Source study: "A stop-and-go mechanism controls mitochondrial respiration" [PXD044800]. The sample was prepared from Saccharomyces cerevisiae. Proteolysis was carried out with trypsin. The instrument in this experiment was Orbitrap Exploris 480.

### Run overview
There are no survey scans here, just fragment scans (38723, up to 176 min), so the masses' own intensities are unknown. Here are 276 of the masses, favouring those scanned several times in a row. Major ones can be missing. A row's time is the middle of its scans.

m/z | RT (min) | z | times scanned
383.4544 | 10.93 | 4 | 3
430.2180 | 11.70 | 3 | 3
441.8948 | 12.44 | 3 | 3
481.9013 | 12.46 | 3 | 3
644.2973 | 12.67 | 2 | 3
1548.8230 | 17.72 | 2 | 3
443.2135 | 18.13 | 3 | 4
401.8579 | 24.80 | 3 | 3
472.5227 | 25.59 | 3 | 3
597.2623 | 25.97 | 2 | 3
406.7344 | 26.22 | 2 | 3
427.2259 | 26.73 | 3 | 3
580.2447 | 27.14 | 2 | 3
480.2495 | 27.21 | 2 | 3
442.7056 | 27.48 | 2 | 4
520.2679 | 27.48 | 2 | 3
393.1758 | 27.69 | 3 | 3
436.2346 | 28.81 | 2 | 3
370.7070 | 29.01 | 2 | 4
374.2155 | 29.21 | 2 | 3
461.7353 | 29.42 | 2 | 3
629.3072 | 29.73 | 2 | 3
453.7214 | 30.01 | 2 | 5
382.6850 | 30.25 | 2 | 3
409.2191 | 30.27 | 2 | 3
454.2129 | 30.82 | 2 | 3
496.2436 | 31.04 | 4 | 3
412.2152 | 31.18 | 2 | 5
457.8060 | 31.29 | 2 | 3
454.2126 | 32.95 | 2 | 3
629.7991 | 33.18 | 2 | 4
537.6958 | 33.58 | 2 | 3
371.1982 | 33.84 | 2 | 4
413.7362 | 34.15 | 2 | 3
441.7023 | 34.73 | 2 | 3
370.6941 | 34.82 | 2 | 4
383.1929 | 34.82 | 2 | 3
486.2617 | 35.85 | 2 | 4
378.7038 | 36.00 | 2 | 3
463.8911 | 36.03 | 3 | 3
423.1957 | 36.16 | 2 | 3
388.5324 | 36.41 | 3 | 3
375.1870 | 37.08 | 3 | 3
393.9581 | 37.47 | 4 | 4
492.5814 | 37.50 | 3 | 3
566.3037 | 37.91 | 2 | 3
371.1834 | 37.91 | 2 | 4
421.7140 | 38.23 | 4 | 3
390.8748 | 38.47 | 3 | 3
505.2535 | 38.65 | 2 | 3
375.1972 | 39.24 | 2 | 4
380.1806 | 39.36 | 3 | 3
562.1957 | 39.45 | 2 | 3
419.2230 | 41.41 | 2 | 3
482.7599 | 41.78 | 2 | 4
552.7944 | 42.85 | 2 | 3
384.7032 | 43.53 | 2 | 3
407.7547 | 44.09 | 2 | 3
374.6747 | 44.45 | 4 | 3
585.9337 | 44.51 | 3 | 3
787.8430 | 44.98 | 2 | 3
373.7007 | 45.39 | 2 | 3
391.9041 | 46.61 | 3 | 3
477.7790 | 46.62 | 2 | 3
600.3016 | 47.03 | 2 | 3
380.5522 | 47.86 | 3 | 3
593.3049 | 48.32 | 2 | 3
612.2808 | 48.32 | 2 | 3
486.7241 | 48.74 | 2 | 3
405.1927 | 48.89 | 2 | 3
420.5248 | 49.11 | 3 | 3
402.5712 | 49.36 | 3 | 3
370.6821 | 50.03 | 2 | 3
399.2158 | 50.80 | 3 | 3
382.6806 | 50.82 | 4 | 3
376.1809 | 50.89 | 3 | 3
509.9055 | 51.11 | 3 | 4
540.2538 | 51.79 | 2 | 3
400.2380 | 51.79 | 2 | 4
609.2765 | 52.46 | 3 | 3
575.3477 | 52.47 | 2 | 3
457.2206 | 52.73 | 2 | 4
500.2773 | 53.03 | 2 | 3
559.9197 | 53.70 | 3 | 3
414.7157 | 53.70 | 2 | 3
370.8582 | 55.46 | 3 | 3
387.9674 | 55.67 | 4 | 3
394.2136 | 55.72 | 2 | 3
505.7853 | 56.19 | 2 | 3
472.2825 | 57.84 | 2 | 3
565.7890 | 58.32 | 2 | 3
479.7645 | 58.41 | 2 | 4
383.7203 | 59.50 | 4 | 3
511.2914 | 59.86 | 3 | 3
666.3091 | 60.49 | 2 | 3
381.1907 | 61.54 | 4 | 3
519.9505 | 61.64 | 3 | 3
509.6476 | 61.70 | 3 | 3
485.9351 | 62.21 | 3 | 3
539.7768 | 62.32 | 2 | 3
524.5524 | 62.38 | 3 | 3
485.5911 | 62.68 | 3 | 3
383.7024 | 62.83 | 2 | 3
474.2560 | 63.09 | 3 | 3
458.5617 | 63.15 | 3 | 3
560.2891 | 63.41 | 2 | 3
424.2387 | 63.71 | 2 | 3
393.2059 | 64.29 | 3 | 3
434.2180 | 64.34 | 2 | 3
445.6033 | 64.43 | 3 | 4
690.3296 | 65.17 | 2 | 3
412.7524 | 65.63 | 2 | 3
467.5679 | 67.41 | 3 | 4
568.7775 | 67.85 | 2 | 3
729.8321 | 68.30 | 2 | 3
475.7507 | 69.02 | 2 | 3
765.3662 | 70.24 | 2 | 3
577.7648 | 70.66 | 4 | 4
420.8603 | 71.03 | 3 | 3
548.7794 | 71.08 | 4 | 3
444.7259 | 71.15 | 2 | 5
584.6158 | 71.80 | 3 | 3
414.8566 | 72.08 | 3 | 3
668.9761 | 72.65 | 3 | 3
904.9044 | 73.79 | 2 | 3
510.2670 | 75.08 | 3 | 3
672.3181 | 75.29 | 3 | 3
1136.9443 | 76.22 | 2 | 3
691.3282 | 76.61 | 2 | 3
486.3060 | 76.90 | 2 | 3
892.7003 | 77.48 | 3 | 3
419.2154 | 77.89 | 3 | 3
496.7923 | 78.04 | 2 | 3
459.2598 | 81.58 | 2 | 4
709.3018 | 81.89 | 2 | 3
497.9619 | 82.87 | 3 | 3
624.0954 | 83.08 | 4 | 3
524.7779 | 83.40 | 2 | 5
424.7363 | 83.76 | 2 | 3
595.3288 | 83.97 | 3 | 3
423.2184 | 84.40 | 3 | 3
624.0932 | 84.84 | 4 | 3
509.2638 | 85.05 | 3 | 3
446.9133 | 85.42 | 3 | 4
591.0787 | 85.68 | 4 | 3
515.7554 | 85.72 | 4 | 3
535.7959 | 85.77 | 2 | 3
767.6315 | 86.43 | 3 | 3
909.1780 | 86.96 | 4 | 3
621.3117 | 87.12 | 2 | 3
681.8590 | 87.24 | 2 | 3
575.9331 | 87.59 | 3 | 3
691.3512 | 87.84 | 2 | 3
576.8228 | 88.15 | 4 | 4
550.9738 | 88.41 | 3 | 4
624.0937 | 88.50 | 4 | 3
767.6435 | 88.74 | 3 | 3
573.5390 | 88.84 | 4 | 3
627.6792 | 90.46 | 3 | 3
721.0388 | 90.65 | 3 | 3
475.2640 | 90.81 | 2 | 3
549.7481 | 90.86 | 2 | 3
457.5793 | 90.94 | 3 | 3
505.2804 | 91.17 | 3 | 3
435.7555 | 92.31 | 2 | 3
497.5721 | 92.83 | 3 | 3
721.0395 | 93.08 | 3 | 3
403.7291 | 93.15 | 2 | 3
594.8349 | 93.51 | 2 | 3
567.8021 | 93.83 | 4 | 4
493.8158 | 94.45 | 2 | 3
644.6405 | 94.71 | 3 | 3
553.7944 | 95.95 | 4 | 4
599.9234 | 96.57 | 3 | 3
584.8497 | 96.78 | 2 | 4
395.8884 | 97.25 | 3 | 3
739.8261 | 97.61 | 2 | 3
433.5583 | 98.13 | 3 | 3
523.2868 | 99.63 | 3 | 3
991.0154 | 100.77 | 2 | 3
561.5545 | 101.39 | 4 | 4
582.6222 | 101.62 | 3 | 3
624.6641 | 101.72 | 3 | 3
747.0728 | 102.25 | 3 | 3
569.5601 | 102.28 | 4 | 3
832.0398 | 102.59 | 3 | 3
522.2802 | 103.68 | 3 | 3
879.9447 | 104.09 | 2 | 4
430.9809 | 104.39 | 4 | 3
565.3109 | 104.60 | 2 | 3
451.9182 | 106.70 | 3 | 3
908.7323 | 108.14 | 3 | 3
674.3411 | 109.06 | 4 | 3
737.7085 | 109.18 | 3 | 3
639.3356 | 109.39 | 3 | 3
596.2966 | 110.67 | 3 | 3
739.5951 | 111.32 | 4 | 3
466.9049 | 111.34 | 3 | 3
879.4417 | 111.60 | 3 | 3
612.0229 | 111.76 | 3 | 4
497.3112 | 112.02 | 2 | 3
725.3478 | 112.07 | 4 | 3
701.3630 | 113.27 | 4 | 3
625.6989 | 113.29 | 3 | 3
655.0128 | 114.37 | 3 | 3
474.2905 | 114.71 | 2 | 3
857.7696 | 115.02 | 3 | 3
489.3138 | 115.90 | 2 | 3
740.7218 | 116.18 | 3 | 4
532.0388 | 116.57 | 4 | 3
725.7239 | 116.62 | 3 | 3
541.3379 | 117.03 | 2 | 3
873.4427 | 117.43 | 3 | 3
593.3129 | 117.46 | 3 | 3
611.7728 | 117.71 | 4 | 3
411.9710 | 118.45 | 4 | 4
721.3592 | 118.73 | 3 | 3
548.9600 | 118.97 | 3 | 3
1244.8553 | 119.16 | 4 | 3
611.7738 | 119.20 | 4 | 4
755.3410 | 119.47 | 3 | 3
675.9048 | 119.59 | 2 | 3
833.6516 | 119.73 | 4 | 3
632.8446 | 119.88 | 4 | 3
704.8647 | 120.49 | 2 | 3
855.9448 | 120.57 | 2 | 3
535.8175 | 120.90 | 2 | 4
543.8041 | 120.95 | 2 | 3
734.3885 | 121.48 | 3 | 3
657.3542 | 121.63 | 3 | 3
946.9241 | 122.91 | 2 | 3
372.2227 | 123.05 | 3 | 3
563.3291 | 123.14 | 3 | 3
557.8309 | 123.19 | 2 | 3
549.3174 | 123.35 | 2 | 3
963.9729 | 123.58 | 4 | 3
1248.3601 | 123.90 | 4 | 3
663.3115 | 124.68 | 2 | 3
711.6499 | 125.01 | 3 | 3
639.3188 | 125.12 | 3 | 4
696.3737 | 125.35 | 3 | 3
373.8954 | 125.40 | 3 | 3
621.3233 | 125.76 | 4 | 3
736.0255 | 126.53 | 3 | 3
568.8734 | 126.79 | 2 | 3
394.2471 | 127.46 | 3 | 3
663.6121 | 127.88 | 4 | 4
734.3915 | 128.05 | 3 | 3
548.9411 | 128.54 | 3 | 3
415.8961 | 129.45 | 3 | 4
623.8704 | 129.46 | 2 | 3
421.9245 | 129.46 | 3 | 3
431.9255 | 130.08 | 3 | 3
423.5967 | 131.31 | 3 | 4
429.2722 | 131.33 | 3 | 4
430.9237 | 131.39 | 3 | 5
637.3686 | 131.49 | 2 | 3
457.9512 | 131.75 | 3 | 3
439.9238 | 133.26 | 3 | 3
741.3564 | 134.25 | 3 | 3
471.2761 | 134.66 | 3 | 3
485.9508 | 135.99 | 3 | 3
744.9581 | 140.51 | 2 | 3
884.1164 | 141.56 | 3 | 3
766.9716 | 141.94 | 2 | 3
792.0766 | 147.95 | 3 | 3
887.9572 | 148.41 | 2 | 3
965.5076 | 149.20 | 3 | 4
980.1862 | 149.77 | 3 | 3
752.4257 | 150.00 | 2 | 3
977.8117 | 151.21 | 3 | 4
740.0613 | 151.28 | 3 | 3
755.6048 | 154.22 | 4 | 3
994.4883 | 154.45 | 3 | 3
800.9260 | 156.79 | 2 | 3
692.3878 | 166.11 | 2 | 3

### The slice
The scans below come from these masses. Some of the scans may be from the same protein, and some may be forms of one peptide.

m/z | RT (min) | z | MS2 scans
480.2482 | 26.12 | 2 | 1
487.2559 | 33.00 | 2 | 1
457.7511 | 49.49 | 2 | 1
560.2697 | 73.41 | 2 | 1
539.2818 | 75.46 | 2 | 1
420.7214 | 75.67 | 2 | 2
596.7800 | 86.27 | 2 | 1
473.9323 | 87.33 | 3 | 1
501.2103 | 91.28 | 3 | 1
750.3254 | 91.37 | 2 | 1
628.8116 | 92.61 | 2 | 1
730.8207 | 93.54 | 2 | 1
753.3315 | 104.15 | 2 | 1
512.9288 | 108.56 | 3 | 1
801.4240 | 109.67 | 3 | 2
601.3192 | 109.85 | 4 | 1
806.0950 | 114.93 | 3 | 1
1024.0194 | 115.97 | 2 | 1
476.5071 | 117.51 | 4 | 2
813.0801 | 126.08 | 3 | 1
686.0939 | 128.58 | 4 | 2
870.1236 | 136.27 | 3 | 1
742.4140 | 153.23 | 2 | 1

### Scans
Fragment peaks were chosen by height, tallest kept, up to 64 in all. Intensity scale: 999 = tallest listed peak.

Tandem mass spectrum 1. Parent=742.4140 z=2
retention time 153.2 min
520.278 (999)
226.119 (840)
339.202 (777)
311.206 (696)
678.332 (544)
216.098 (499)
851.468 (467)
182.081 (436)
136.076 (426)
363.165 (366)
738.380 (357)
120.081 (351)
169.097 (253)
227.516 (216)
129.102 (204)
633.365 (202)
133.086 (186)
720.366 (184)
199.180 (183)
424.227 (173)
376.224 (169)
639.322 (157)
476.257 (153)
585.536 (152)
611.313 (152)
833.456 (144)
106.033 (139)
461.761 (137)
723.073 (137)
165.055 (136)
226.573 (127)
What each peak is: [(182.081, "y1 +Y"), (520.278, "y5"), (633.365, "y6 +I"), (216.098, "b2 +SQ"), (363.165, "b3 +F"), (476.257, "b4 +L"), (639.322, "b5 +Y"), (738.380, "b6 +V"), (851.468, "b7 +L"), (720.366, "b6-H2O"), (833.456, "b7-H2O"), (169.097, "int. PA"), (226.119, "int. PAG"), (339.202, "int. IPAG"), (376.224, "int. LYV"), (424.227, "int. FLY"), (120.081, "F immonium"), (136.076, "Y immonium")]
Interpretation: SQFLYVLIPAGIY (prob. 0.99)
Protein: Cytochrome b-c1 complex subunit 8, mitochondrial (QCR8, P08525)

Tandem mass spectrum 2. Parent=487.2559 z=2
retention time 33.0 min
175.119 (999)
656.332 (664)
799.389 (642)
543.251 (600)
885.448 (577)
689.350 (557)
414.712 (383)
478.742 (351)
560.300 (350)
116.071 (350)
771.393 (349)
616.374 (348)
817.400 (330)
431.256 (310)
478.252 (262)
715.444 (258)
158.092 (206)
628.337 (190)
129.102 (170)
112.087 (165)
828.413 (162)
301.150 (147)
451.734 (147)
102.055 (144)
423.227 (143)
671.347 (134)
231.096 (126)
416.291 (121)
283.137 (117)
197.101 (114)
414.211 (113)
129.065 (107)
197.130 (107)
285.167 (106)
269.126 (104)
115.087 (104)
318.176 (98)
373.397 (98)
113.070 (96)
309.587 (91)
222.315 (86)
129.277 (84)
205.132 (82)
What each peak is: [(175.119, "y1 +R"), (318.176, "y2 +E[+14.0157]"), (431.256, "y3 +L"), (560.300, "y4 +E"), (689.350, "y5 +E"), (423.227, "y6^2 +R"), (451.734, "y7^2 +G"), (129.065, "b2 +AG"), (285.167, "b3 +R"), (414.211, "b4 +E"), (543.251, "b5 +E"), (656.332, "b6 +L"), (799.389, "b7 +E[+14.0157]"), (158.092, "y1-NH3"), (301.150, "y2-NH3"), (671.347, "y5-H2O"), (828.413, "y6-NH3"), (414.712, "y6-NH3^2"), (885.448, "y7-NH3"), (628.337, "a6"), (771.393, "a7"), (478.252, "prec-H2O^2"), (478.742, "prec-NH3^2"), (102.055, "E immonium"), (112.087, "R-NH3 immonium")]
Interpretation: AGREELE[+14.0157]R (prob. 0.90)
Protein: Cytochrome b-c1 complex subunit 8, mitochondrial (QCR8, P08525)

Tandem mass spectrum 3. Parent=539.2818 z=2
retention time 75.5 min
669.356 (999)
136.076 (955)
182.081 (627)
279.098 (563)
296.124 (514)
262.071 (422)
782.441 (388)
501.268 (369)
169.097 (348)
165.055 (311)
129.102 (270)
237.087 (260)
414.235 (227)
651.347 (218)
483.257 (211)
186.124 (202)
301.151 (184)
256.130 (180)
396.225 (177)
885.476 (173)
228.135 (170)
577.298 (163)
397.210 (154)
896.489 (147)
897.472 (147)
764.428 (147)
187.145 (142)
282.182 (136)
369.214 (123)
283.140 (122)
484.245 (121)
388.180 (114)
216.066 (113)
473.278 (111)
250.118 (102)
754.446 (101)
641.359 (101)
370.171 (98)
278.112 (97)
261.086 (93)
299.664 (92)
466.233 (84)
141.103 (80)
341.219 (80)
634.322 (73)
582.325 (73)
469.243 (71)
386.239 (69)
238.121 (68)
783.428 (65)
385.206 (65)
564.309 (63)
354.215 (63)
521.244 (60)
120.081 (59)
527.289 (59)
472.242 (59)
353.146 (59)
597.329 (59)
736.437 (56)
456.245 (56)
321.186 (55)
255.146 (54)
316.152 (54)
What each peak is: [(182.081, "y1 +Y"), (296.124, "y2 +N"), (577.298, "y5 +PAI"), (186.124, "b2 +GK"), (301.151, "b3 +D"), (414.235, "b4 +L"), (501.268, "b5 +S"), (299.664, "b6^2 +P"), (669.356, "b7 +A"), (782.441, "b8 +I"), (896.489, "b9 +N"), (278.112, "y2-H2O"), (279.098, "y2-NH3"), (169.097, "b2-NH3"), (283.140, "b3-H2O"), (396.225, "b4-H2O"), (397.210, "b4-NH3"), (483.257, "b5-H2O"), (484.245, "b5-NH3"), (651.347, "b7-H2O"), (764.428, "b8-H2O"), (386.239, "a4"), (641.359, "a7"), (754.446, "a8"), (228.135, "int. IN"), (238.121, "int. SPA-H2O"), (256.130, "int. SPA"), (282.182, "int. PAI"), (316.152, "int. DLS"), (369.214, "int. LSPA"), (136.076, "Y immonium")]
Interpretation: GKDLSPAINY (prob. 0.99)
Protein: Cytochrome b-c1 complex subunit 2, mitochondrial (QCR2, P07257)

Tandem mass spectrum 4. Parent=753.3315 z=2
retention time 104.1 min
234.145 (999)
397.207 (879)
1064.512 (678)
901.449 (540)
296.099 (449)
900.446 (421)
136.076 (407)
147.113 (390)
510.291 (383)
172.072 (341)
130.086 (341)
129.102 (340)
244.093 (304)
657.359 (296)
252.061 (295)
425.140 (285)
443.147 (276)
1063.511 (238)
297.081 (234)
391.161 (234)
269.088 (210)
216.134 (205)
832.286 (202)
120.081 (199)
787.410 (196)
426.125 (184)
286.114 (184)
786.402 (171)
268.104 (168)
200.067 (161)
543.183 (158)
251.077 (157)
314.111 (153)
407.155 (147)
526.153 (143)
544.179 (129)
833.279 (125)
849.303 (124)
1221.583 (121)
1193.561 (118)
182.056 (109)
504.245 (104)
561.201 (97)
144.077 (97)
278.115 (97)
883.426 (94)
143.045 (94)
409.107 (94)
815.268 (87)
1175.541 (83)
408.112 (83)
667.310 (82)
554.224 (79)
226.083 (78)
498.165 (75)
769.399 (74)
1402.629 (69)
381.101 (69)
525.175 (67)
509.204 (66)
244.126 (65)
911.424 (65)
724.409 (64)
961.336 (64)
What each peak is: [(147.113, "y1 +K"), (234.145, "y2 +S"), (397.207, "y3 +Y"), (510.291, "y4 +L"), (657.359, "y5 +F"), (786.402, "y6 +E"), (900.446, "y7 +N"), (1063.511, "y8 +Y"), (143.045, "b1 +[+27.9949]-N"), (200.067, "b2 +G"), (314.111, "b3 +N"), (443.147, "b4 +E"), (849.303, "b7 +YNE"), (129.102, "y1-H2O"), (130.086, "y1-NH3"), (216.134, "y2-H2O"), (883.426, "y7-NH3"), (182.056, "b2-H2O"), (296.099, "b3-H2O"), (297.081, "b3-NH3"), (425.140, "b4-H2O"), (426.125, "b4-NH3"), (172.072, "a2"), (286.114, "a3"), (226.083, "int. NE-H2O"), (244.093, "int. NE"), (278.115, "int. YN"), (391.161, "int. NEF"), (407.155, "int. NEY"), (504.245, "int. NEFL"), (554.224, "int. YNEF"), (120.081, "F immonium"), (136.076, "Y immonium")]
Interpretation: [+27.9949]-NGNEYNEFLYSK (prob. 0.50)
Protein: Cytochrome b-c1 complex subunit 8, mitochondrial (QCR8, P08525), if the peptide is right

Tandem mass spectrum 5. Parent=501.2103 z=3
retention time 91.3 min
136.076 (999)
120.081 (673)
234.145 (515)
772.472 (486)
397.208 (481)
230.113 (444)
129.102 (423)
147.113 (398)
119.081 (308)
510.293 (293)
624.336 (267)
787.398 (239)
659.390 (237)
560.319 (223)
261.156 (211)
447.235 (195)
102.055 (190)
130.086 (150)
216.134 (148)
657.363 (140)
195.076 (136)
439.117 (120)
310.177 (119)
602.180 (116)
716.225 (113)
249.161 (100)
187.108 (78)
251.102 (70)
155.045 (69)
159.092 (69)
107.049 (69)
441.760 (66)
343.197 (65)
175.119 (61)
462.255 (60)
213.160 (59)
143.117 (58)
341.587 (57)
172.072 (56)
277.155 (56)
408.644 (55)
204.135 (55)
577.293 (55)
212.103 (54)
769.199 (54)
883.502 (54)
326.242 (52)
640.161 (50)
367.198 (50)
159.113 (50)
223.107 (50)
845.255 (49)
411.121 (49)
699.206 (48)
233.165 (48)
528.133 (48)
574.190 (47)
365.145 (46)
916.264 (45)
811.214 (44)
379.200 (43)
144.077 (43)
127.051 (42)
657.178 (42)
What each peak is: [(147.113, "y1 +K"), (234.145, "y2 +S"), (397.208, "y3 +Y"), (510.293, "y4 +L"), (657.363, "y5 +F"), (172.072, "b2 +NG"), (439.117, "b4 +NE[+23.9581]"), (602.180, "b5 +Y"), (716.225, "b6 +N"), (129.102, "y1-H2O"), (130.086, "y1-NH3"), (216.134, "y2-H2O"), (379.200, "y3-H2O"), (155.045, "b2-NH3"), (144.077, "a2"), (411.121, "a4"), (223.107, "int. YS-CO"), (249.161, "int. LY-CO"), (251.102, "int. YS"), (277.155, "int. LY"), (102.055, "E immonium"), (120.081, "F immonium"), (136.076, "Y immonium")]
Interpretation: NGNEYNEFLYSK with an aluminium ion in place of three protons (+23.958 Da) (unlocalised) (prob. 0.90)
Protein: Cytochrome b-c1 complex subunit 8, mitochondrial (QCR8, P08525)

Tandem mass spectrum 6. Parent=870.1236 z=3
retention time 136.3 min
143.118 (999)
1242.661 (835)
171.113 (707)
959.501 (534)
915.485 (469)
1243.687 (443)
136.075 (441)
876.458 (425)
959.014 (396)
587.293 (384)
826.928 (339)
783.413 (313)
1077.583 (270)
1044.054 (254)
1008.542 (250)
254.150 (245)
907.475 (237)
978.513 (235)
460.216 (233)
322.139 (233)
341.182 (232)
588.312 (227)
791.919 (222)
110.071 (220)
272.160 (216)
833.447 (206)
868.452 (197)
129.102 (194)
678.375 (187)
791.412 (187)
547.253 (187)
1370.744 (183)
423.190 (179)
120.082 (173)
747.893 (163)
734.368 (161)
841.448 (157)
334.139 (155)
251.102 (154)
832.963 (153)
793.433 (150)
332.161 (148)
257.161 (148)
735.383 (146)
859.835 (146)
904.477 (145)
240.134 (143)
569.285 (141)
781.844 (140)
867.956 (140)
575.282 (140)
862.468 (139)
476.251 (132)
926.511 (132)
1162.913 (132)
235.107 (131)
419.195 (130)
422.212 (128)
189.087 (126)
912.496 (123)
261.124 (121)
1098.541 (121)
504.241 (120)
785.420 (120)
What each peak is: [(587.293, "y5"), (734.368, "y6 +F"), (904.477, "y8 +GI"), (1242.661, "y11 +PLQ"), (1370.744, "y12 +K"), (785.420, "y14^2 +AQ"), (915.485, "y16^2 +PY"), (959.014, "y17^2 +S"), (1008.542, "y18^2 +V"), (1044.054, "y19^2 +A"), (171.113, "b2 +GI"), (272.160, "b3 +T"), (876.458, "b9"), (254.150, "b3-H2O"), (341.182, "b4-H2O"), (504.241, "b5-H2O"), (575.282, "b6-H2O"), (143.118, "a2"), (189.087, "int. TS"), (235.107, "int. YA"), (251.102, "int. SY"), (257.161, "int. QK"), (261.124, "int. PY"), (322.139, "int. SYA"), (332.161, "int. PYA"), (419.195, "int. SPYA"), (422.212, "int. HNAV"), (423.190, "int. TSYA"), (460.216, "int. PYAQ"), (588.312, "int. PYAQK"), (110.071, "H immonium"), (120.082, "F immonium"), (136.075, "Y immonium")]
Interpretation: GITSYAVSPYAQKPLQGIFHNAVF (prob. 0.99)
Protein: Cytochrome b-c1 complex subunit 8, mitochondrial (QCR8, P08525)

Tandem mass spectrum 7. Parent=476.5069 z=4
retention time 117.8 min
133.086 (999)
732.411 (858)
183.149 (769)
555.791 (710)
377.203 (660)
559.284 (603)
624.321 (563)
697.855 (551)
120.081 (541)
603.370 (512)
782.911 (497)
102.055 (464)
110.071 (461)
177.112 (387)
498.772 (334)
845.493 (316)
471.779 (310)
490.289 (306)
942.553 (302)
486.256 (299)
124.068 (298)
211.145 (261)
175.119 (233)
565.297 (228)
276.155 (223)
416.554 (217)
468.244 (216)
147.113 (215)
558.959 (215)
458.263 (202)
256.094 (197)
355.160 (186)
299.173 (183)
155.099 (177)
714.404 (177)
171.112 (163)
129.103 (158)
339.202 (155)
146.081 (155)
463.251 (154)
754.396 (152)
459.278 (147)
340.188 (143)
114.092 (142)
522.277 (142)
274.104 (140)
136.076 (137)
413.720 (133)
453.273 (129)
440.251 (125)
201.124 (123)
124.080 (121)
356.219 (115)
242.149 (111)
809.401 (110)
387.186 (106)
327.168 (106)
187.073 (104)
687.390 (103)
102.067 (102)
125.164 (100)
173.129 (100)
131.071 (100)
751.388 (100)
What each peak is: [(175.119, "y1 +R"), (340.188, "y5^2"), (413.720, "y6^2 +F"), (463.251, "y7^2 +V"), (498.772, "y8^2 +A"), (555.791, "y9^2 +N"), (624.321, "y10^2 +H"), (416.554, "y10^3"), (697.855, "y11^2 +F"), (754.396, "y12^2 +I"), (782.911, "y13^2 +G"), (522.277, "y13^3"), (211.145, "b2 +PL"), (339.202, "b3 +Q"), (809.401, "y6-NH3"), (183.149, "a2"), (299.173, "int. LQG"), (110.071, "H immonium"), (120.081, "F immonium")]
Interpretation: PLQGIFHNAVFNSFRR (prob. 0.99)
Protein: Cytochrome b-c1 complex subunit 8, mitochondrial (QCR8, P08525)

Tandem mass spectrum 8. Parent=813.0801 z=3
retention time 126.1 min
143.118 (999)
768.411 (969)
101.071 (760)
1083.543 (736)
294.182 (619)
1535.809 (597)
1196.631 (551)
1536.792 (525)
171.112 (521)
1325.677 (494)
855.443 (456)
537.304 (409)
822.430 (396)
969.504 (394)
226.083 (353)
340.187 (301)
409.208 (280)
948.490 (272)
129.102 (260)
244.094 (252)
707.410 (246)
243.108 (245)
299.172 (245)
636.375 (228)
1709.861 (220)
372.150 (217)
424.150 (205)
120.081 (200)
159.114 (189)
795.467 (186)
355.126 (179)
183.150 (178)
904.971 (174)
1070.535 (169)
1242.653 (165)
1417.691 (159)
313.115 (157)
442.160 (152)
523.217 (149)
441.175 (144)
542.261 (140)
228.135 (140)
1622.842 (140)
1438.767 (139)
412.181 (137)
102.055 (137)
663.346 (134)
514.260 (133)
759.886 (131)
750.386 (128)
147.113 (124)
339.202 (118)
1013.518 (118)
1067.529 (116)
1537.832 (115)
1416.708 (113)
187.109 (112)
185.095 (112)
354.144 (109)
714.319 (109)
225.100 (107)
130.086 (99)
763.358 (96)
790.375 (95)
What each peak is: [(147.113, "y1 +K"), (294.182, "y2 +F"), (409.208, "y3 +D"), (537.304, "y4 +K"), (636.375, "y5 +V"), (707.410, "y6 +A"), (822.430, "y7 +D"), (969.504, "y8 +F"), (1083.543, "y9 +N"), (1196.631, "y10 +L"), (1325.677, "y11 +E"), (663.346, "y11^2"), (1438.767, "y12 +I"), (1535.809, "y13 +P"), (768.411, "y13^2"), (1622.842, "y14 +S"), (1709.861, "y15 +S"), (855.443, "y15^2"), (904.971, "y16^2 +V"), (948.490, "y17^2 +S"), (171.112, "b2 +AV"), (299.172, "b3 +Q"), (542.261, "b5 +NE"), (129.102, "y1-H2O"), (130.086, "y1-NH3"), (759.886, "y13-NH3^2"), (143.118, "a2"), (514.260, "a5"), (159.114, "int. SV-CO"), (187.109, "int. SV"), (226.083, "int. NE-H2O"), (228.135, "int. VQ"), (243.108, "int. QN"), (244.094, "int. NE"), (340.187, "int. PIE"), (354.144, "int. QNE-H2O"), (372.150, "int. QNE"), (101.071, "Q immonium"), (102.055, "E immonium"), (120.081, "F immonium")]
Interpretation: AVQNESVSSPIELNFDAVKDFK (prob. 0.99)
Protein: Cytochrome b-c1 complex subunit 2, mitochondrial (QCR2, P07257)

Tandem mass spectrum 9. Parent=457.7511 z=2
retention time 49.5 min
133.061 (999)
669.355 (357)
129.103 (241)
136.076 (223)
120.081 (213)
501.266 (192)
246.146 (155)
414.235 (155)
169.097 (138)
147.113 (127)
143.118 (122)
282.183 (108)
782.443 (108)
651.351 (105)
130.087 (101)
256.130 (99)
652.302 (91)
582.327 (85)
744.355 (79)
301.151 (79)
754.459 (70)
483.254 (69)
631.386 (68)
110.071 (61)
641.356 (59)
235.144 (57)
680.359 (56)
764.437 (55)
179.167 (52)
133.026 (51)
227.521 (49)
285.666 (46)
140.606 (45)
Compared with scan 3, the neutral mass is about 163.06 Da lighter. The peaks in common include scan 3's b3, b4, b5, b7 and b8. Shifted by that mass: scan 3's y2 to 133.061 (y1 here).
What each peak is: [(133.061, "y1 +N"), (246.146, "y2 +I"), (301.151, "b3 +GKD"), (414.235, "b4 +L"), (501.266, "b5 +S"), (669.355, "b7 +PA"), (782.443, "b8 +I"), (169.097, "b2-NH3"), (483.254, "b5-H2O"), (651.351, "b7-H2O"), (764.437, "b8-H2O"), (256.130, "int. SPA"), (282.183, "int. PAI")]
Interpretation: GKDLSPAIN (prob. 0.98)
Protein: Cytochrome b-c1 complex subunit 2, mitochondrial (QCR2, P07257)

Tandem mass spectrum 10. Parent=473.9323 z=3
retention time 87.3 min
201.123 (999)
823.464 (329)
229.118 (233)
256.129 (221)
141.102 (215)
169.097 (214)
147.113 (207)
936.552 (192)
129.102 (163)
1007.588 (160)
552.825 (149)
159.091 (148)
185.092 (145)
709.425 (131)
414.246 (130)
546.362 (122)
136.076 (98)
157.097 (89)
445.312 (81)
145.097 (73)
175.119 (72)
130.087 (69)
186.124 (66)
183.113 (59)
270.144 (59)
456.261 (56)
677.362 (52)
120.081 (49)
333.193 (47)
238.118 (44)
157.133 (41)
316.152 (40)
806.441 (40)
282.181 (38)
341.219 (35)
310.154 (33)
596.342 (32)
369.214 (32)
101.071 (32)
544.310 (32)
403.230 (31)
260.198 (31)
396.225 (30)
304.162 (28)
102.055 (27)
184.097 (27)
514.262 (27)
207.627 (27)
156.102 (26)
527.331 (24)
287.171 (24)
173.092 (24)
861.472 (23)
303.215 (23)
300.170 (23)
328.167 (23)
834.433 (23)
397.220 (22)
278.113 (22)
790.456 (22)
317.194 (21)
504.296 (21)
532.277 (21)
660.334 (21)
What each peak is: [(147.113, "y1 +K"), (260.198, "y2 +L"), (445.312, "y3 +K[+57.0215]"), (546.362, "y4 +T"), (709.425, "y5 +Y"), (823.464, "y6 +N"), (936.552, "y7 +I"), (1007.588, "y8 +A"), (504.296, "y8^2"), (552.825, "y9^2 +P"), (596.342, "y10^2 +S"), (229.118, "b2 +DL"), (316.152, "b3 +S"), (129.102, "y1-H2O"), (130.087, "y1-NH3"), (806.441, "y6-NH3"), (403.230, "y6-H2O^2"), (544.310, "y9-NH3^2"), (201.123, "a2"), (141.102, "int. PA-CO"), (157.097, "int. SP-CO"), (169.097, "int. PA"), (185.092, "int. SP"), (238.118, "int. SPA-H2O"), (256.129, "int. SPA"), (278.113, "int. NY"), (282.181, "int. PAI"), (287.171, "int. TK[+57.0215]"), (369.214, "int. LSPA"), (396.225, "int. PAIN"), (660.334, "int. PAINYT"), (136.076, "Y immonium")]
Interpretation: DLSPAINYTK[+57.0215]LK (prob. 0.90)
Protein: Cytochrome b-c1 complex subunit 2, mitochondrial (QCR2, P07257)

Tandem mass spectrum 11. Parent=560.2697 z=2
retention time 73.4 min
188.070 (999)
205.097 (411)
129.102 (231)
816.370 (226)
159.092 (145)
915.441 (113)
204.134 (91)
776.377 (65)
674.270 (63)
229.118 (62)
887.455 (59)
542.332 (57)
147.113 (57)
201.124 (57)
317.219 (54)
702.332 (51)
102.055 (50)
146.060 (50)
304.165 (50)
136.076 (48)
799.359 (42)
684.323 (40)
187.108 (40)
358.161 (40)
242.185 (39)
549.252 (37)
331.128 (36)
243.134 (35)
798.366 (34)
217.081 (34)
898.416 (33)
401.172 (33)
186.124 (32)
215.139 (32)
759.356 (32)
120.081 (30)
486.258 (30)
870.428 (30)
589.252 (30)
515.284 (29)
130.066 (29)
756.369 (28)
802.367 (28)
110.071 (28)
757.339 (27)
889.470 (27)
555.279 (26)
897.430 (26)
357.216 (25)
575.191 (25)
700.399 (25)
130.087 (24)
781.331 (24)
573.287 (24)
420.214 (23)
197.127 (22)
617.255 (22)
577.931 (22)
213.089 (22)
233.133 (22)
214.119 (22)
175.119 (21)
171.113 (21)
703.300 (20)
What each peak is: [(205.097, "y1 +W"), (304.165, "y2 +V"), (242.185, "b2 +LK"), (357.216, "b3 +D"), (486.258, "b4 +E"), (573.287, "b5 +S"), (702.332, "b6 +E"), (816.370, "b7 +N"), (915.441, "b8 +V"), (617.255, "y5-NH3"), (555.279, "b5-H2O"), (684.323, "b6-H2O"), (798.366, "b7-H2O"), (799.359, "b7-NH3"), (897.430, "b8-H2O"), (898.416, "b8-NH3"), (331.128, "int. SEN"), (102.055, "E immonium"), (159.092, "W immonium")]
Interpretation: LKDESENVW (prob. 0.98)
Protein: Cytochrome c oxidase assembly protein COX16, mitochondrial (COX16, P47081)

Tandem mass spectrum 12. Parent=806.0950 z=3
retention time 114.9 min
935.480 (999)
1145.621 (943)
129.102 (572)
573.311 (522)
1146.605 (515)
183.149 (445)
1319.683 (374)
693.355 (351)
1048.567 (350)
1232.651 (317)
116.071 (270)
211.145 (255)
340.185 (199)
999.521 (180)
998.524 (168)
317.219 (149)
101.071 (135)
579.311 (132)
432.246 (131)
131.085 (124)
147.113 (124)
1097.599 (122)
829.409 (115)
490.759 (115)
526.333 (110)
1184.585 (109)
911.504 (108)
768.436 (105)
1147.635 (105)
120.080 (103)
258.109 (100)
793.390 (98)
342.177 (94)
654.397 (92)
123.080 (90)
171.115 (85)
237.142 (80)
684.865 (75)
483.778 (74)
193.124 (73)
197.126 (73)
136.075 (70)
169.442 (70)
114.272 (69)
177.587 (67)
What each peak is: [(147.113, "y1 +K"), (317.219, "y3 +AV"), (432.246, "y4 +D"), (579.311, "y5 +F"), (693.355, "y6 +N"), (935.480, "y8 +EL"), (1048.567, "y9 +I"), (1145.621, "y10 +P"), (573.311, "y10^2"), (1232.651, "y11 +S"), (1319.683, "y12 +S"), (526.333, "b5"), (654.397, "b6 +Q"), (768.436, "b7 +N"), (911.504, "b8 +E[+14.0157]"), (998.524, "b9 +S"), (1097.599, "b10 +V"), (684.865, "b13^2 +SSP"), (129.102, "y1-H2O"), (490.759, "b9-H2O^2"), (183.149, "int. PI-CO"), (211.145, "int. PI"), (258.109, "int. NE[+14.0157]"), (340.185, "int. PIE"), (342.177, "int. VQN"), (101.071, "Q immonium"), (120.080, "F immonium"), (999.521, "b9+i")]
Interpretation: LKNAVQNE[+14.0157]SVSSPIELNFDAVK (prob. 0.90)
Protein: Cytochrome b-c1 complex subunit 2, mitochondrial (QCR2, P07257)

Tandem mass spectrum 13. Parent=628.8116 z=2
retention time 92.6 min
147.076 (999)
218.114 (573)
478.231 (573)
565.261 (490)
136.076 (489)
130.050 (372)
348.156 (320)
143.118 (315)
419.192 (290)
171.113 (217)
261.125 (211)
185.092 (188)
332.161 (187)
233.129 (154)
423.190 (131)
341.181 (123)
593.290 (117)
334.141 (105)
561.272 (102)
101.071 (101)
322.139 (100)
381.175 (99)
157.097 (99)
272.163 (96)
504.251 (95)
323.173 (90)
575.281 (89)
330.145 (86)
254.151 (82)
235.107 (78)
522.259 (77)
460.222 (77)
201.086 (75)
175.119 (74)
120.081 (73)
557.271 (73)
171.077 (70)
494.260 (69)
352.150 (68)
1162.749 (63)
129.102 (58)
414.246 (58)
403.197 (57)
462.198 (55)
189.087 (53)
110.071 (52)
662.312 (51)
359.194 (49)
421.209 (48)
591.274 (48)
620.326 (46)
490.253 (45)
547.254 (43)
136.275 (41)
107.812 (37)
What each peak is: [(147.076, "y1 +Q"), (218.114, "y2 +A"), (381.175, "y3 +Y"), (478.231, "y4 +P"), (565.261, "y5 +S"), (171.113, "b2 +GI"), (272.163, "b3 +T"), (359.194, "b4 +S"), (522.259, "b5 +Y"), (593.290, "b6 +A"), (130.050, "y1-NH3"), (201.086, "y2-NH3"), (460.222, "y4-H2O"), (547.254, "y5-H2O"), (254.151, "b3-H2O"), (341.181, "b4-H2O"), (504.251, "b5-H2O"), (575.281, "b6-H2O"), (143.118, "a2"), (494.260, "a5"), (157.097, "int. SP-CO"), (171.077, "int. TS-H2O"), (185.092, "int. SP"), (189.087, "int. TS"), (233.129, "int. PY-CO"), (235.107, "int. YA"), (261.125, "int. PY"), (322.139, "int. SYA"), (330.145, "int. SPY-H2O"), (332.161, "int. PYA"), (334.141, "int. TSY-H2O"), (348.156, "int. SPY"), (352.150, "int. TSY"), (419.192, "int. SPYA"), (421.209, "int. SYAV"), (423.190, "int. TSYA"), (101.071, "Q immonium"), (136.076, "Y immonium")]
Interpretation: GITSYAVSPYAQ (prob. 0.99)
Protein: Cytochrome b-c1 complex subunit 8, mitochondrial (QCR8, P08525)

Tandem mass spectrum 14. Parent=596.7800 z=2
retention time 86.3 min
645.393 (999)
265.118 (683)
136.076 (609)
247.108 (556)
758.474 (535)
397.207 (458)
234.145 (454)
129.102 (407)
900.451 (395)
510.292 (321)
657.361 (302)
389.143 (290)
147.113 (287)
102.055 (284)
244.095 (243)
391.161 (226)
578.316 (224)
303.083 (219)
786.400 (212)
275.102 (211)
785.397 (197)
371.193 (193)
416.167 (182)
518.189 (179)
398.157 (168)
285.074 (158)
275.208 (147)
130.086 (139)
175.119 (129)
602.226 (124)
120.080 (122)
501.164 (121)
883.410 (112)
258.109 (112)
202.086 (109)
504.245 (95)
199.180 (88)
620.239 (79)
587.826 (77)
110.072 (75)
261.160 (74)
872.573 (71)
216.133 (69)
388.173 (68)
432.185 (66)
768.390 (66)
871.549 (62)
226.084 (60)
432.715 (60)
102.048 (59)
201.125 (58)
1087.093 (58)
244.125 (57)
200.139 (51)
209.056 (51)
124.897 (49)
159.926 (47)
Against scan 5, the neutral mass is about 309.06 Da lighter. Recurring here: scan 5's y1, y2, y3, y4 and y5.
What each peak is: [(147.113, "y1 +K"), (234.145, "y2 +S"), (397.207, "y3 +Y"), (510.292, "y4 +L"), (657.361, "y5 +F"), (786.400, "y6 +E"), (900.451, "y7 +N"), (129.102, "y1-H2O"), (130.086, "y1-NH3"), (216.133, "y2-H2O"), (768.390, "y6-H2O"), (275.102, "b2-H2O"), (389.143, "b3-H2O"), (518.189, "b4-H2O"), (102.055, "a1"), (265.118, "a2"), (226.084, "int. NE-H2O"), (244.095, "int. NE"), (261.160, "int. FL"), (391.161, "int. NEF"), (504.245, "int. NEFL"), (120.080, "F immonium"), (136.076, "Y immonium")]
Interpretation: EYNEFLYSK (prob. 0.99)
Protein: Cytochrome b-c1 complex subunit 8, mitochondrial (QCR8, P08525)

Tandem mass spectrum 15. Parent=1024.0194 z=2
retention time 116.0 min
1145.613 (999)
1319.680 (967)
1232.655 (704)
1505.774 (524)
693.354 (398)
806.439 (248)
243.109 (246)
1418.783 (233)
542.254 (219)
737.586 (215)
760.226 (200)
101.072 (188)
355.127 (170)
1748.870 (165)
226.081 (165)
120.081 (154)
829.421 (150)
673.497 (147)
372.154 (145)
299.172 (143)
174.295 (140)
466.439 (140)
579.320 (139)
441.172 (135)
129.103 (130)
Compared with scan 8, the neutral mass is about 390.19 Da lighter. The peaks in common include scan 8's b3 and b5. Shifted by that mass: scan 8's y8 to 579.320 (y5 here), y9 to 693.354 (y6 here), y10 to 806.439 (y7 here), y13 to 1145.613 (y10 here), y14 to 1232.655 (y11 here).
What each peak is: [(579.320, "y5"), (693.354, "y6 +N"), (806.439, "y7 +L"), (1145.613, "y10 +PIE"), (1232.655, "y11 +S"), (1319.680, "y12 +S"), (1505.774, "y14 +SV"), (1748.870, "y16 +NE"), (299.172, "b3 +AVQ"), (542.254, "b5 +NE"), (129.103, "y1-H2O"), (243.109, "int. QN"), (101.072, "Q immonium"), (120.081, "F immonium")]
Interpretation: AVQNESVSSPIELNFDAVK (prob. 0.90)
Protein: Cytochrome b-c1 complex subunit 2, mitochondrial (QCR2, P07257)

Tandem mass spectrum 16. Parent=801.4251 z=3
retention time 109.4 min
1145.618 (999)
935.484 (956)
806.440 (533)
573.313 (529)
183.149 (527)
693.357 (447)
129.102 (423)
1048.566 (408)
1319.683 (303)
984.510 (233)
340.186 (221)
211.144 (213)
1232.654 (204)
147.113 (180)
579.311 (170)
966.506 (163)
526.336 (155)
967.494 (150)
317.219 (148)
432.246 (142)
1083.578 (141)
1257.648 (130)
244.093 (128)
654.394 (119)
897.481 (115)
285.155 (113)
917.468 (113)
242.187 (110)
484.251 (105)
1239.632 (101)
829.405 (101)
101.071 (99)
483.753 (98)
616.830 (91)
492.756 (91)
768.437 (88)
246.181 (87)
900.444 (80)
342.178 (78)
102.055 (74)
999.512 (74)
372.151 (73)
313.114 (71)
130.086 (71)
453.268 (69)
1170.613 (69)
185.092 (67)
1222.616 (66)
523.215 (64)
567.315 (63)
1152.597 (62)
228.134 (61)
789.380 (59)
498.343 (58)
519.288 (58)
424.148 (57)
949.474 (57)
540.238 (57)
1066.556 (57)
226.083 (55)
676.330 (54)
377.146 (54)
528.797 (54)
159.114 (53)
Against scan 12, this peptide measures about 14.01 Da lighter. The peaks in common include that scan's y5, y6, y8, y9, y10, y10^2, y11 and y12. Moved by the same mass: scan 12's b8 to 897.481, b9 to 984.510, b10 to 1083.578.
What each peak is: [(147.113, "y1 +K"), (246.181, "y2 +V"), (317.219, "y3 +A"), (159.114, "y3^2"), (432.246, "y4 +D"), (579.311, "y5 +F"), (693.357, "y6 +N"), (806.440, "y7 +L"), (935.484, "y8 +E"), (1048.566, "y9 +I"), (1145.618, "y10 +P"), (573.313, "y10^2"), (1232.654, "y11 +S"), (616.830, "y11^2"), (1319.683, "y12 +S"), (242.187, "b2 +LK"), (526.336, "b5 +NAV"), (654.394, "b6 +Q"), (768.437, "b7 +N"), (897.481, "b8 +E"), (984.510, "b9 +S"), (492.756, "b9^2"), (1083.578, "b10 +V"), (1170.613, "b11 +S"), (1257.648, "b12 +S"), (129.102, "y1-H2O"), (130.086, "y1-NH3"), (676.330, "y6-NH3"), (917.468, "y8-H2O"), (966.506, "b9-H2O"), (967.494, "b9-NH3"), (483.753, "b9-H2O^2"), (484.251, "b9-NH3^2"), (1066.556, "b10-NH3"), (1152.597, "b11-H2O"), (1239.632, "b12-H2O"), (498.343, "a5"), (183.149, "int. PI-CO"), (185.092, "int. SP"), (211.144, "int. PI"), (226.083, "int. NE-H2O"), (228.134, "int. VQ"), (244.093, "int. NE"), (285.155, "int. NAV"), (340.186, "int. PIE"), (342.178, "int. VQN"), (372.151, "int. QNE"), (377.146, "int. NFD"), (453.268, "int. PIEL"), (567.315, "int. PIELN"), (101.071, "Q immonium"), (102.055, "E immonium")]
Interpretation: LKNAVQNESVSSPIELNFDAVK (prob. 0.99)
Protein: Cytochrome b-c1 complex subunit 2, mitochondrial (QCR2, P07257)

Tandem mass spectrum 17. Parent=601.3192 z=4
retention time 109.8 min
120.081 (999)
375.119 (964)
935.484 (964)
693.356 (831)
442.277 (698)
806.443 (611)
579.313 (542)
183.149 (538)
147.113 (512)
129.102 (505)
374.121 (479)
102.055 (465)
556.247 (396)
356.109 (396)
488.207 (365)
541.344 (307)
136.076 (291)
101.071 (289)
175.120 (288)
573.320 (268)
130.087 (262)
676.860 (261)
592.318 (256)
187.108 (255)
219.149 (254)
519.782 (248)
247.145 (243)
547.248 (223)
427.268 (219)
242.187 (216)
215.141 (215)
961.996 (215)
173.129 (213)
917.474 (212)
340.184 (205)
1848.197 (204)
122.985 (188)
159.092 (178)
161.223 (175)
Same neutral mass as scan 16, at another charge and at about the same time. The peaks in common include that scan's b2, y1, y5, y6, y7, y8 and y10^2.
What each peak is: [(147.113, "y1 +K"), (579.313, "y5"), (693.356, "y6 +N"), (806.443, "y7 +L"), (935.484, "y8 +E"), (573.320, "y10^2 +PI"), (242.187, "b2 +LK"), (427.268, "b4 +NA"), (129.102, "y1-H2O"), (130.087, "y1-NH3"), (917.474, "y8-H2O"), (101.071, "Q immonium"), (102.055, "E immonium"), (120.081, "F immonium")]
Interpretation: LKNAVQNESVSSPIELNFDAVK (prob. 0.90)
Protein: Cytochrome b-c1 complex subunit 2, mitochondrial (QCR2, P07257)

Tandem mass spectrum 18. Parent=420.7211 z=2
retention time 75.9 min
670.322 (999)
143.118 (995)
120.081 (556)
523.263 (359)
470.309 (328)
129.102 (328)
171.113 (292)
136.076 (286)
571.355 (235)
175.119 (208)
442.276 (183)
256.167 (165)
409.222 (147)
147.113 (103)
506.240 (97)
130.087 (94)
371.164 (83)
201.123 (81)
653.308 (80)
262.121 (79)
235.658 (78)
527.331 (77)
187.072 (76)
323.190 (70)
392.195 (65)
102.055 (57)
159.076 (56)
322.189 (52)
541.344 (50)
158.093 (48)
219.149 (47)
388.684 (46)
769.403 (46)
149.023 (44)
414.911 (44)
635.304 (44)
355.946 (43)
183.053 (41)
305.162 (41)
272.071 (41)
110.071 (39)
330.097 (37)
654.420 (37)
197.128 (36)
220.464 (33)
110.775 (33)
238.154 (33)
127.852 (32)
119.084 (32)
What each peak is: [(175.119, "y1 +R"), (322.189, "y2 +F"), (409.222, "y3 +S"), (523.263, "y4 +N"), (670.322, "y5 +F"), (769.403, "y6 +V"), (171.113, "b2 +AV"), (158.093, "y1-NH3"), (305.162, "y2-NH3"), (392.195, "y3-NH3"), (506.240, "y4-NH3"), (653.308, "y5-NH3"), (143.118, "a2"), (262.121, "int. FN"), (120.081, "F immonium")]
Interpretation: AVFNSFR (prob. 0.99)
Protein: Cytochrome b-c1 complex subunit 8, mitochondrial (QCR8, P08525)

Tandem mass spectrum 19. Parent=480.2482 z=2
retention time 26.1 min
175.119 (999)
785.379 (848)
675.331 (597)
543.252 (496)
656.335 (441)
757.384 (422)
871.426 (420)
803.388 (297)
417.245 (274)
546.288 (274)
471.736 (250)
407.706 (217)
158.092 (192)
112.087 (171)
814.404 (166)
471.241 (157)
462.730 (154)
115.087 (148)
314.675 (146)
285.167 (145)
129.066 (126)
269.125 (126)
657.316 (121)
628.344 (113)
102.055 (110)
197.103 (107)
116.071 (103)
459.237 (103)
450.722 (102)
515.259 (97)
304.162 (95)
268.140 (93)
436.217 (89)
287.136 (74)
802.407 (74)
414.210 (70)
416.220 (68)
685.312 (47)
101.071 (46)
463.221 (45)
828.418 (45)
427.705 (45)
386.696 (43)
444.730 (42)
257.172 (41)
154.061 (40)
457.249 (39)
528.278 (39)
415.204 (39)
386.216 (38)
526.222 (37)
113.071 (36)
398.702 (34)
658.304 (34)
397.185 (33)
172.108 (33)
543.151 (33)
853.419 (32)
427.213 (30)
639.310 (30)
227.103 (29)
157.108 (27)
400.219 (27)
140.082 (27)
Relative to scan 2, this peptide measures about 14.02 Da lighter. Shared peaks include scan 2's b2, b3, b4, b5, b6 and y1. Shifted by that mass: scan 2's b7 to 785.379, y2 to 304.162, y3 to 417.245, y4 to 546.288, y5 to 675.331.
What each peak is: [(175.119, "y1 +R"), (304.162, "y2 +E"), (417.245, "y3 +L"), (546.288, "y4 +E"), (675.331, "y5 +E"), (416.220, "y6^2 +R"), (444.730, "y7^2 +G"), (129.066, "b2 +AG"), (285.167, "b3 +R"), (414.210, "b4 +E"), (543.252, "b5 +E"), (656.335, "b6 +L"), (785.379, "b7 +E"), (157.108, "y1-H2O"), (158.092, "y1-NH3"), (287.136, "y2-NH3"), (400.219, "y3-NH3"), (528.278, "y4-H2O"), (657.316, "y5-H2O"), (658.304, "y5-NH3"), (814.404, "y6-NH3"), (407.706, "y6-NH3^2"), (871.426, "y7-NH3"), (436.217, "y7-NH3^2"), (268.140, "b3-NH3"), (397.185, "b4-NH3"), (526.222, "b5-NH3"), (639.310, "b6-NH3"), (101.071, "a2"), (257.172, "a3"), (386.216, "a4"), (515.259, "a5"), (628.344, "a6"), (757.384, "a7"), (471.241, "prec-H2O^2"), (471.736, "prec-NH3^2"), (102.055, "E immonium"), (112.087, "R-NH3 immonium")]
Interpretation: AGREELER (prob. 0.99)
Protein: Cytochrome b-c1 complex subunit 8, mitochondrial (QCR8, P08525)

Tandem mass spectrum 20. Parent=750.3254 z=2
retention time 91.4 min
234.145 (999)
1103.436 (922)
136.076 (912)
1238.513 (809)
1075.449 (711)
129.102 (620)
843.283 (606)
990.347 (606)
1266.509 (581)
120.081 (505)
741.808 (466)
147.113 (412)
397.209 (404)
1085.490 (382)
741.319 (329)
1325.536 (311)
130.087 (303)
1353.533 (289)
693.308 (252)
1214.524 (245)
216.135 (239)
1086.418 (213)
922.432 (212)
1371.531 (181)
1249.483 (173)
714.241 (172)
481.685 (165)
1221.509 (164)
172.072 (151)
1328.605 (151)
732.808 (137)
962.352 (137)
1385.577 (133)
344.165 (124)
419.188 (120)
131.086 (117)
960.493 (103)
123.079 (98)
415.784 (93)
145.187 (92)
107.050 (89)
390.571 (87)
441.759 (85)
Compared with scan 5, this peptide measures about 1.97 Da lighter. Shared peaks include that scan's b2, y1, y2 and y3.
What each peak is: [(147.113, "y1 +K"), (234.145, "y2 +S"), (397.209, "y3 +Y"), (922.432, "y7"), (1085.490, "y8 +Y"), (1214.524, "y9 +E"), (1385.577, "y11 +GN"), (693.308, "y11^2"), (172.072, "b2 +NG"), (843.283, "b7"), (990.347, "b8 +F"), (1103.436, "b9 +L"), (1266.509, "b10 +Y"), (1353.533, "b11 +S"), (129.102, "y1-H2O"), (130.087, "y1-NH3"), (216.135, "y2-H2O"), (1086.418, "b9-NH3"), (1249.483, "b10-NH3"), (1075.449, "a9"), (1238.513, "a10"), (1325.536, "a11"), (741.319, "prec-H2O^2"), (741.808, "prec-NH3^2"), (120.081, "F immonium"), (136.076, "Y immonium")]
Interpretation: NGNEYNEFLYSK with a sodium ion in place of a proton (+21.982 Da) (unlocalised) (prob. 0.90)
Protein: Cytochrome b-c1 complex subunit 8, mitochondrial (QCR8, P08525)

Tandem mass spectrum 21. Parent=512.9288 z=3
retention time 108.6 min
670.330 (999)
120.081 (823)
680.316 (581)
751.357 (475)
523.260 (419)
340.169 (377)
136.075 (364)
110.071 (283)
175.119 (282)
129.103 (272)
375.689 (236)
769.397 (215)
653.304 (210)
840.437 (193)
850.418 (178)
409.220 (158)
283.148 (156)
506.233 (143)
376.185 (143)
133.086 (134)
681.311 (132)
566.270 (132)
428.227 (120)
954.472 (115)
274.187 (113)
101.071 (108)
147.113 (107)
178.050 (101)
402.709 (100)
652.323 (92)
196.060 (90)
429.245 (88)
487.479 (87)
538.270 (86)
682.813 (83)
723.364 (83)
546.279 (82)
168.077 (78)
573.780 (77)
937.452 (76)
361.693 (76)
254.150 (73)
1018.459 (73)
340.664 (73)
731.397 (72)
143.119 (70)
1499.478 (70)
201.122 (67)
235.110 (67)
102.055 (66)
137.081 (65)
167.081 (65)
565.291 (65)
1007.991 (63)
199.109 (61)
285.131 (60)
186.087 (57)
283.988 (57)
Compared with scan 18, the neutral mass is about 696.34 Da heavier. Shared peaks include that scan's y1, y3, y4, y5 and y6.
What each peak is: [(175.119, "y1 +R"), (409.220, "y3 +SF"), (523.260, "y4 +N"), (670.330, "y5 +F"), (769.397, "y6 +V"), (840.437, "y7 +A"), (954.472, "y8 +N"), (546.279, "y9^2 +H"), (186.087, "b2 +QG"), (506.233, "y4-NH3"), (652.323, "y5-H2O"), (653.304, "y5-NH3"), (937.452, "y8-NH3"), (168.077, "b2-H2O"), (428.227, "b4-H2O"), (565.291, "b5-H2O"), (566.270, "b5-NH3"), (283.148, "b5-H2O^2"), (680.316, "b6-NH3"), (340.169, "b6-H2O^2"), (340.664, "b6-NH3^2"), (751.357, "b7-NH3"), (375.689, "b7-H2O^2"), (376.185, "b7-NH3^2"), (850.418, "b8-NH3"), (101.071, "a1"), (110.071, "H immonium"), (120.081, "F immonium")]
Interpretation: QGIFHNAVFNSFR (prob. 0.99)
Protein: Cytochrome b-c1 complex subunit 8, mitochondrial (QCR8, P08525)

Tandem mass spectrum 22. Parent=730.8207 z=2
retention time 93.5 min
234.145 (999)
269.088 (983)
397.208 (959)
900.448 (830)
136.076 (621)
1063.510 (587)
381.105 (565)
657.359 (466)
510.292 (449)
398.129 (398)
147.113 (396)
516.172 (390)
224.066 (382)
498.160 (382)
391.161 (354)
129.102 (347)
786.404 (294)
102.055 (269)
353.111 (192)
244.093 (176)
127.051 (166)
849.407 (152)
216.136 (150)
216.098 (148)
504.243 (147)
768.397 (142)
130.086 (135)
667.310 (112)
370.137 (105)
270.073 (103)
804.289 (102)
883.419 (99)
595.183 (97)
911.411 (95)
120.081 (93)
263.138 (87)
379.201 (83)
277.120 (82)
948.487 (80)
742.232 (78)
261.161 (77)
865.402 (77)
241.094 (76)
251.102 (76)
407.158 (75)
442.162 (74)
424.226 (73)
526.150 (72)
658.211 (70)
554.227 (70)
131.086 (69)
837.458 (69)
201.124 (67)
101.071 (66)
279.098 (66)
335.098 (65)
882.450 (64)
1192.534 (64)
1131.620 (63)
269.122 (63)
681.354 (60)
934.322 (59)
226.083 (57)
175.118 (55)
What each peak is: [(147.113, "y1 +K"), (234.145, "y2 +S"), (397.208, "y3 +Y"), (510.292, "y4 +L"), (657.359, "y5 +F"), (786.404, "y6 +E"), (900.448, "y7 +N"), (1063.510, "y8 +Y"), (269.088, "b3 +N[-17.0265]GN"), (398.129, "b4 +E"), (129.102, "y1-H2O"), (130.086, "y1-NH3"), (216.136, "y2-H2O"), (379.201, "y3-H2O"), (768.397, "y6-H2O"), (883.419, "y7-NH3"), (381.105, "b4-NH3"), (658.211, "b6-NH3"), (934.322, "b8-NH3"), (127.051, "a2"), (241.094, "a3"), (370.137, "a4"), (216.098, "int. NE-CO"), (226.083, "int. NE-H2O"), (244.093, "int. NE"), (251.102, "int. YS"), (261.161, "int. FL"), (277.120, "int. EF"), (391.161, "int. NEF"), (407.158, "int. NEY"), (424.226, "int. FLY"), (504.243, "int. NEFL"), (554.227, "int. YNEF"), (102.055, "E immonium"), (120.081, "F immonium"), (136.076, "Y immonium")]
Interpretation: N[-17.0265]GNEYNEFLYSK (prob. 0.35); alternatively NGN[-17.0265]EYNEFLYSK (prob. 0.35)
Protein: Cytochrome b-c1 complex subunit 8, mitochondrial (QCR8, P08525), if the peptide is right

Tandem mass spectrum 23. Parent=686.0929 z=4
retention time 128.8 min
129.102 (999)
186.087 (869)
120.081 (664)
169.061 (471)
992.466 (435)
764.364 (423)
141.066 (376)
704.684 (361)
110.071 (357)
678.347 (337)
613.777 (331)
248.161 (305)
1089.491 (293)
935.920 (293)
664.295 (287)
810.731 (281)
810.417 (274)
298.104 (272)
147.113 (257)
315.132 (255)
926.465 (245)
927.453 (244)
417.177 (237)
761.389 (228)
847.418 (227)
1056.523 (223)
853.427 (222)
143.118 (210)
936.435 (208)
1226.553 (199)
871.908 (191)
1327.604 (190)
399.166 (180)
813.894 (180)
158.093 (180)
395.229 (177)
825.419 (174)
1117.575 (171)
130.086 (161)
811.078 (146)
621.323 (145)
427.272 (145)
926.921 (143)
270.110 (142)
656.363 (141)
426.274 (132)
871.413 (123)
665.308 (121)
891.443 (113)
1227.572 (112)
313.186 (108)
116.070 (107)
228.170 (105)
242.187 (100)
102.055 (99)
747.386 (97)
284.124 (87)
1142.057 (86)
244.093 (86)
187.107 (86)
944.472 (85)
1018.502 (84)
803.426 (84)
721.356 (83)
What each peak is: none made
Interpretation: no reliable match

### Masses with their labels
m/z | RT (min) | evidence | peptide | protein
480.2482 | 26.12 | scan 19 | AGREELER | QCR8
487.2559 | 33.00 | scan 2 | AGREELE[+14.0157]R | QCR8
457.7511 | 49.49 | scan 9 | GKDLSPAIN | QCR2
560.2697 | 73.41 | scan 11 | LKDESENVW | COX16
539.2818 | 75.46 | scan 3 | GKDLSPAINY | QCR2
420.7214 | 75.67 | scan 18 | AVFNSFR | QCR8
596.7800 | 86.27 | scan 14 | EYNEFLYSK | QCR8
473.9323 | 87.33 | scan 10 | DLSPAINYTK[+57.0215]LK | QCR2
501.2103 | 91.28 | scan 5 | NGNEYNEFLYSK, carrying an aluminium ion in place of three protons (+23.958 Da) at an undetermined site | QCR8
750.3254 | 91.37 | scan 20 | NGNEYNEFLYSK, carrying a sodium ion in place of a proton (+21.982 Da) at an undetermined site | QCR8
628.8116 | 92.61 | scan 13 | GITSYAVSPYAQ | QCR8
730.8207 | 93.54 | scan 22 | N[-17.0265]GNEYNEFLYSK (only a guess) | QCR8, if the peptide is right
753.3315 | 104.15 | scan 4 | [+27.9949]-NGNEYNEFLYSK (only a guess) | QCR8, if the peptide is right
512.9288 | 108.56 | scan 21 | QGIFHNAVFNSFR | QCR8
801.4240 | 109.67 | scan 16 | LKNAVQNESVSSPIELNFDAVK | QCR2
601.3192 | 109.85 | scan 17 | LKNAVQNESVSSPIELNFDAVK | QCR2
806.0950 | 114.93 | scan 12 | LKNAVQNE[+14.0157]SVSSPIELNFDAVK | QCR2
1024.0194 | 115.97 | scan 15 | AVQNESVSSPIELNFDAVK | QCR2
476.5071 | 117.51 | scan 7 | PLQGIFHNAVFNSFRR | QCR8
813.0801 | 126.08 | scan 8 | AVQNESVSSPIELNFDAVKDFK | QCR2
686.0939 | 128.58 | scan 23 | unassigned | -
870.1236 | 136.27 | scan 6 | GITSYAVSPYAQKPLQGIFHNAVF | QCR8
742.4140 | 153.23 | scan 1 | SQFLYVLIPAGIY | QCR8

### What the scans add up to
- Scans 1, 2, 5, 6, 7, 13, 14, 18, 19, 20 and 21: 9 peptides of Cytochrome b-c1 complex subunit 8, mitochondrial (QCR8, P08525). These scans cover residues 23-51, 54-66 and 72-91 of its 94 residues. Scans 4 and 22 may belong here too.
- Scans 3, 8, 9, 10, 12, 15, 16 and 17: 6 peptides of Cytochrome b-c1 complex subunit 2, mitochondrial (QCR2, P07257). These scans cover residues 311-347 of its 368 residues.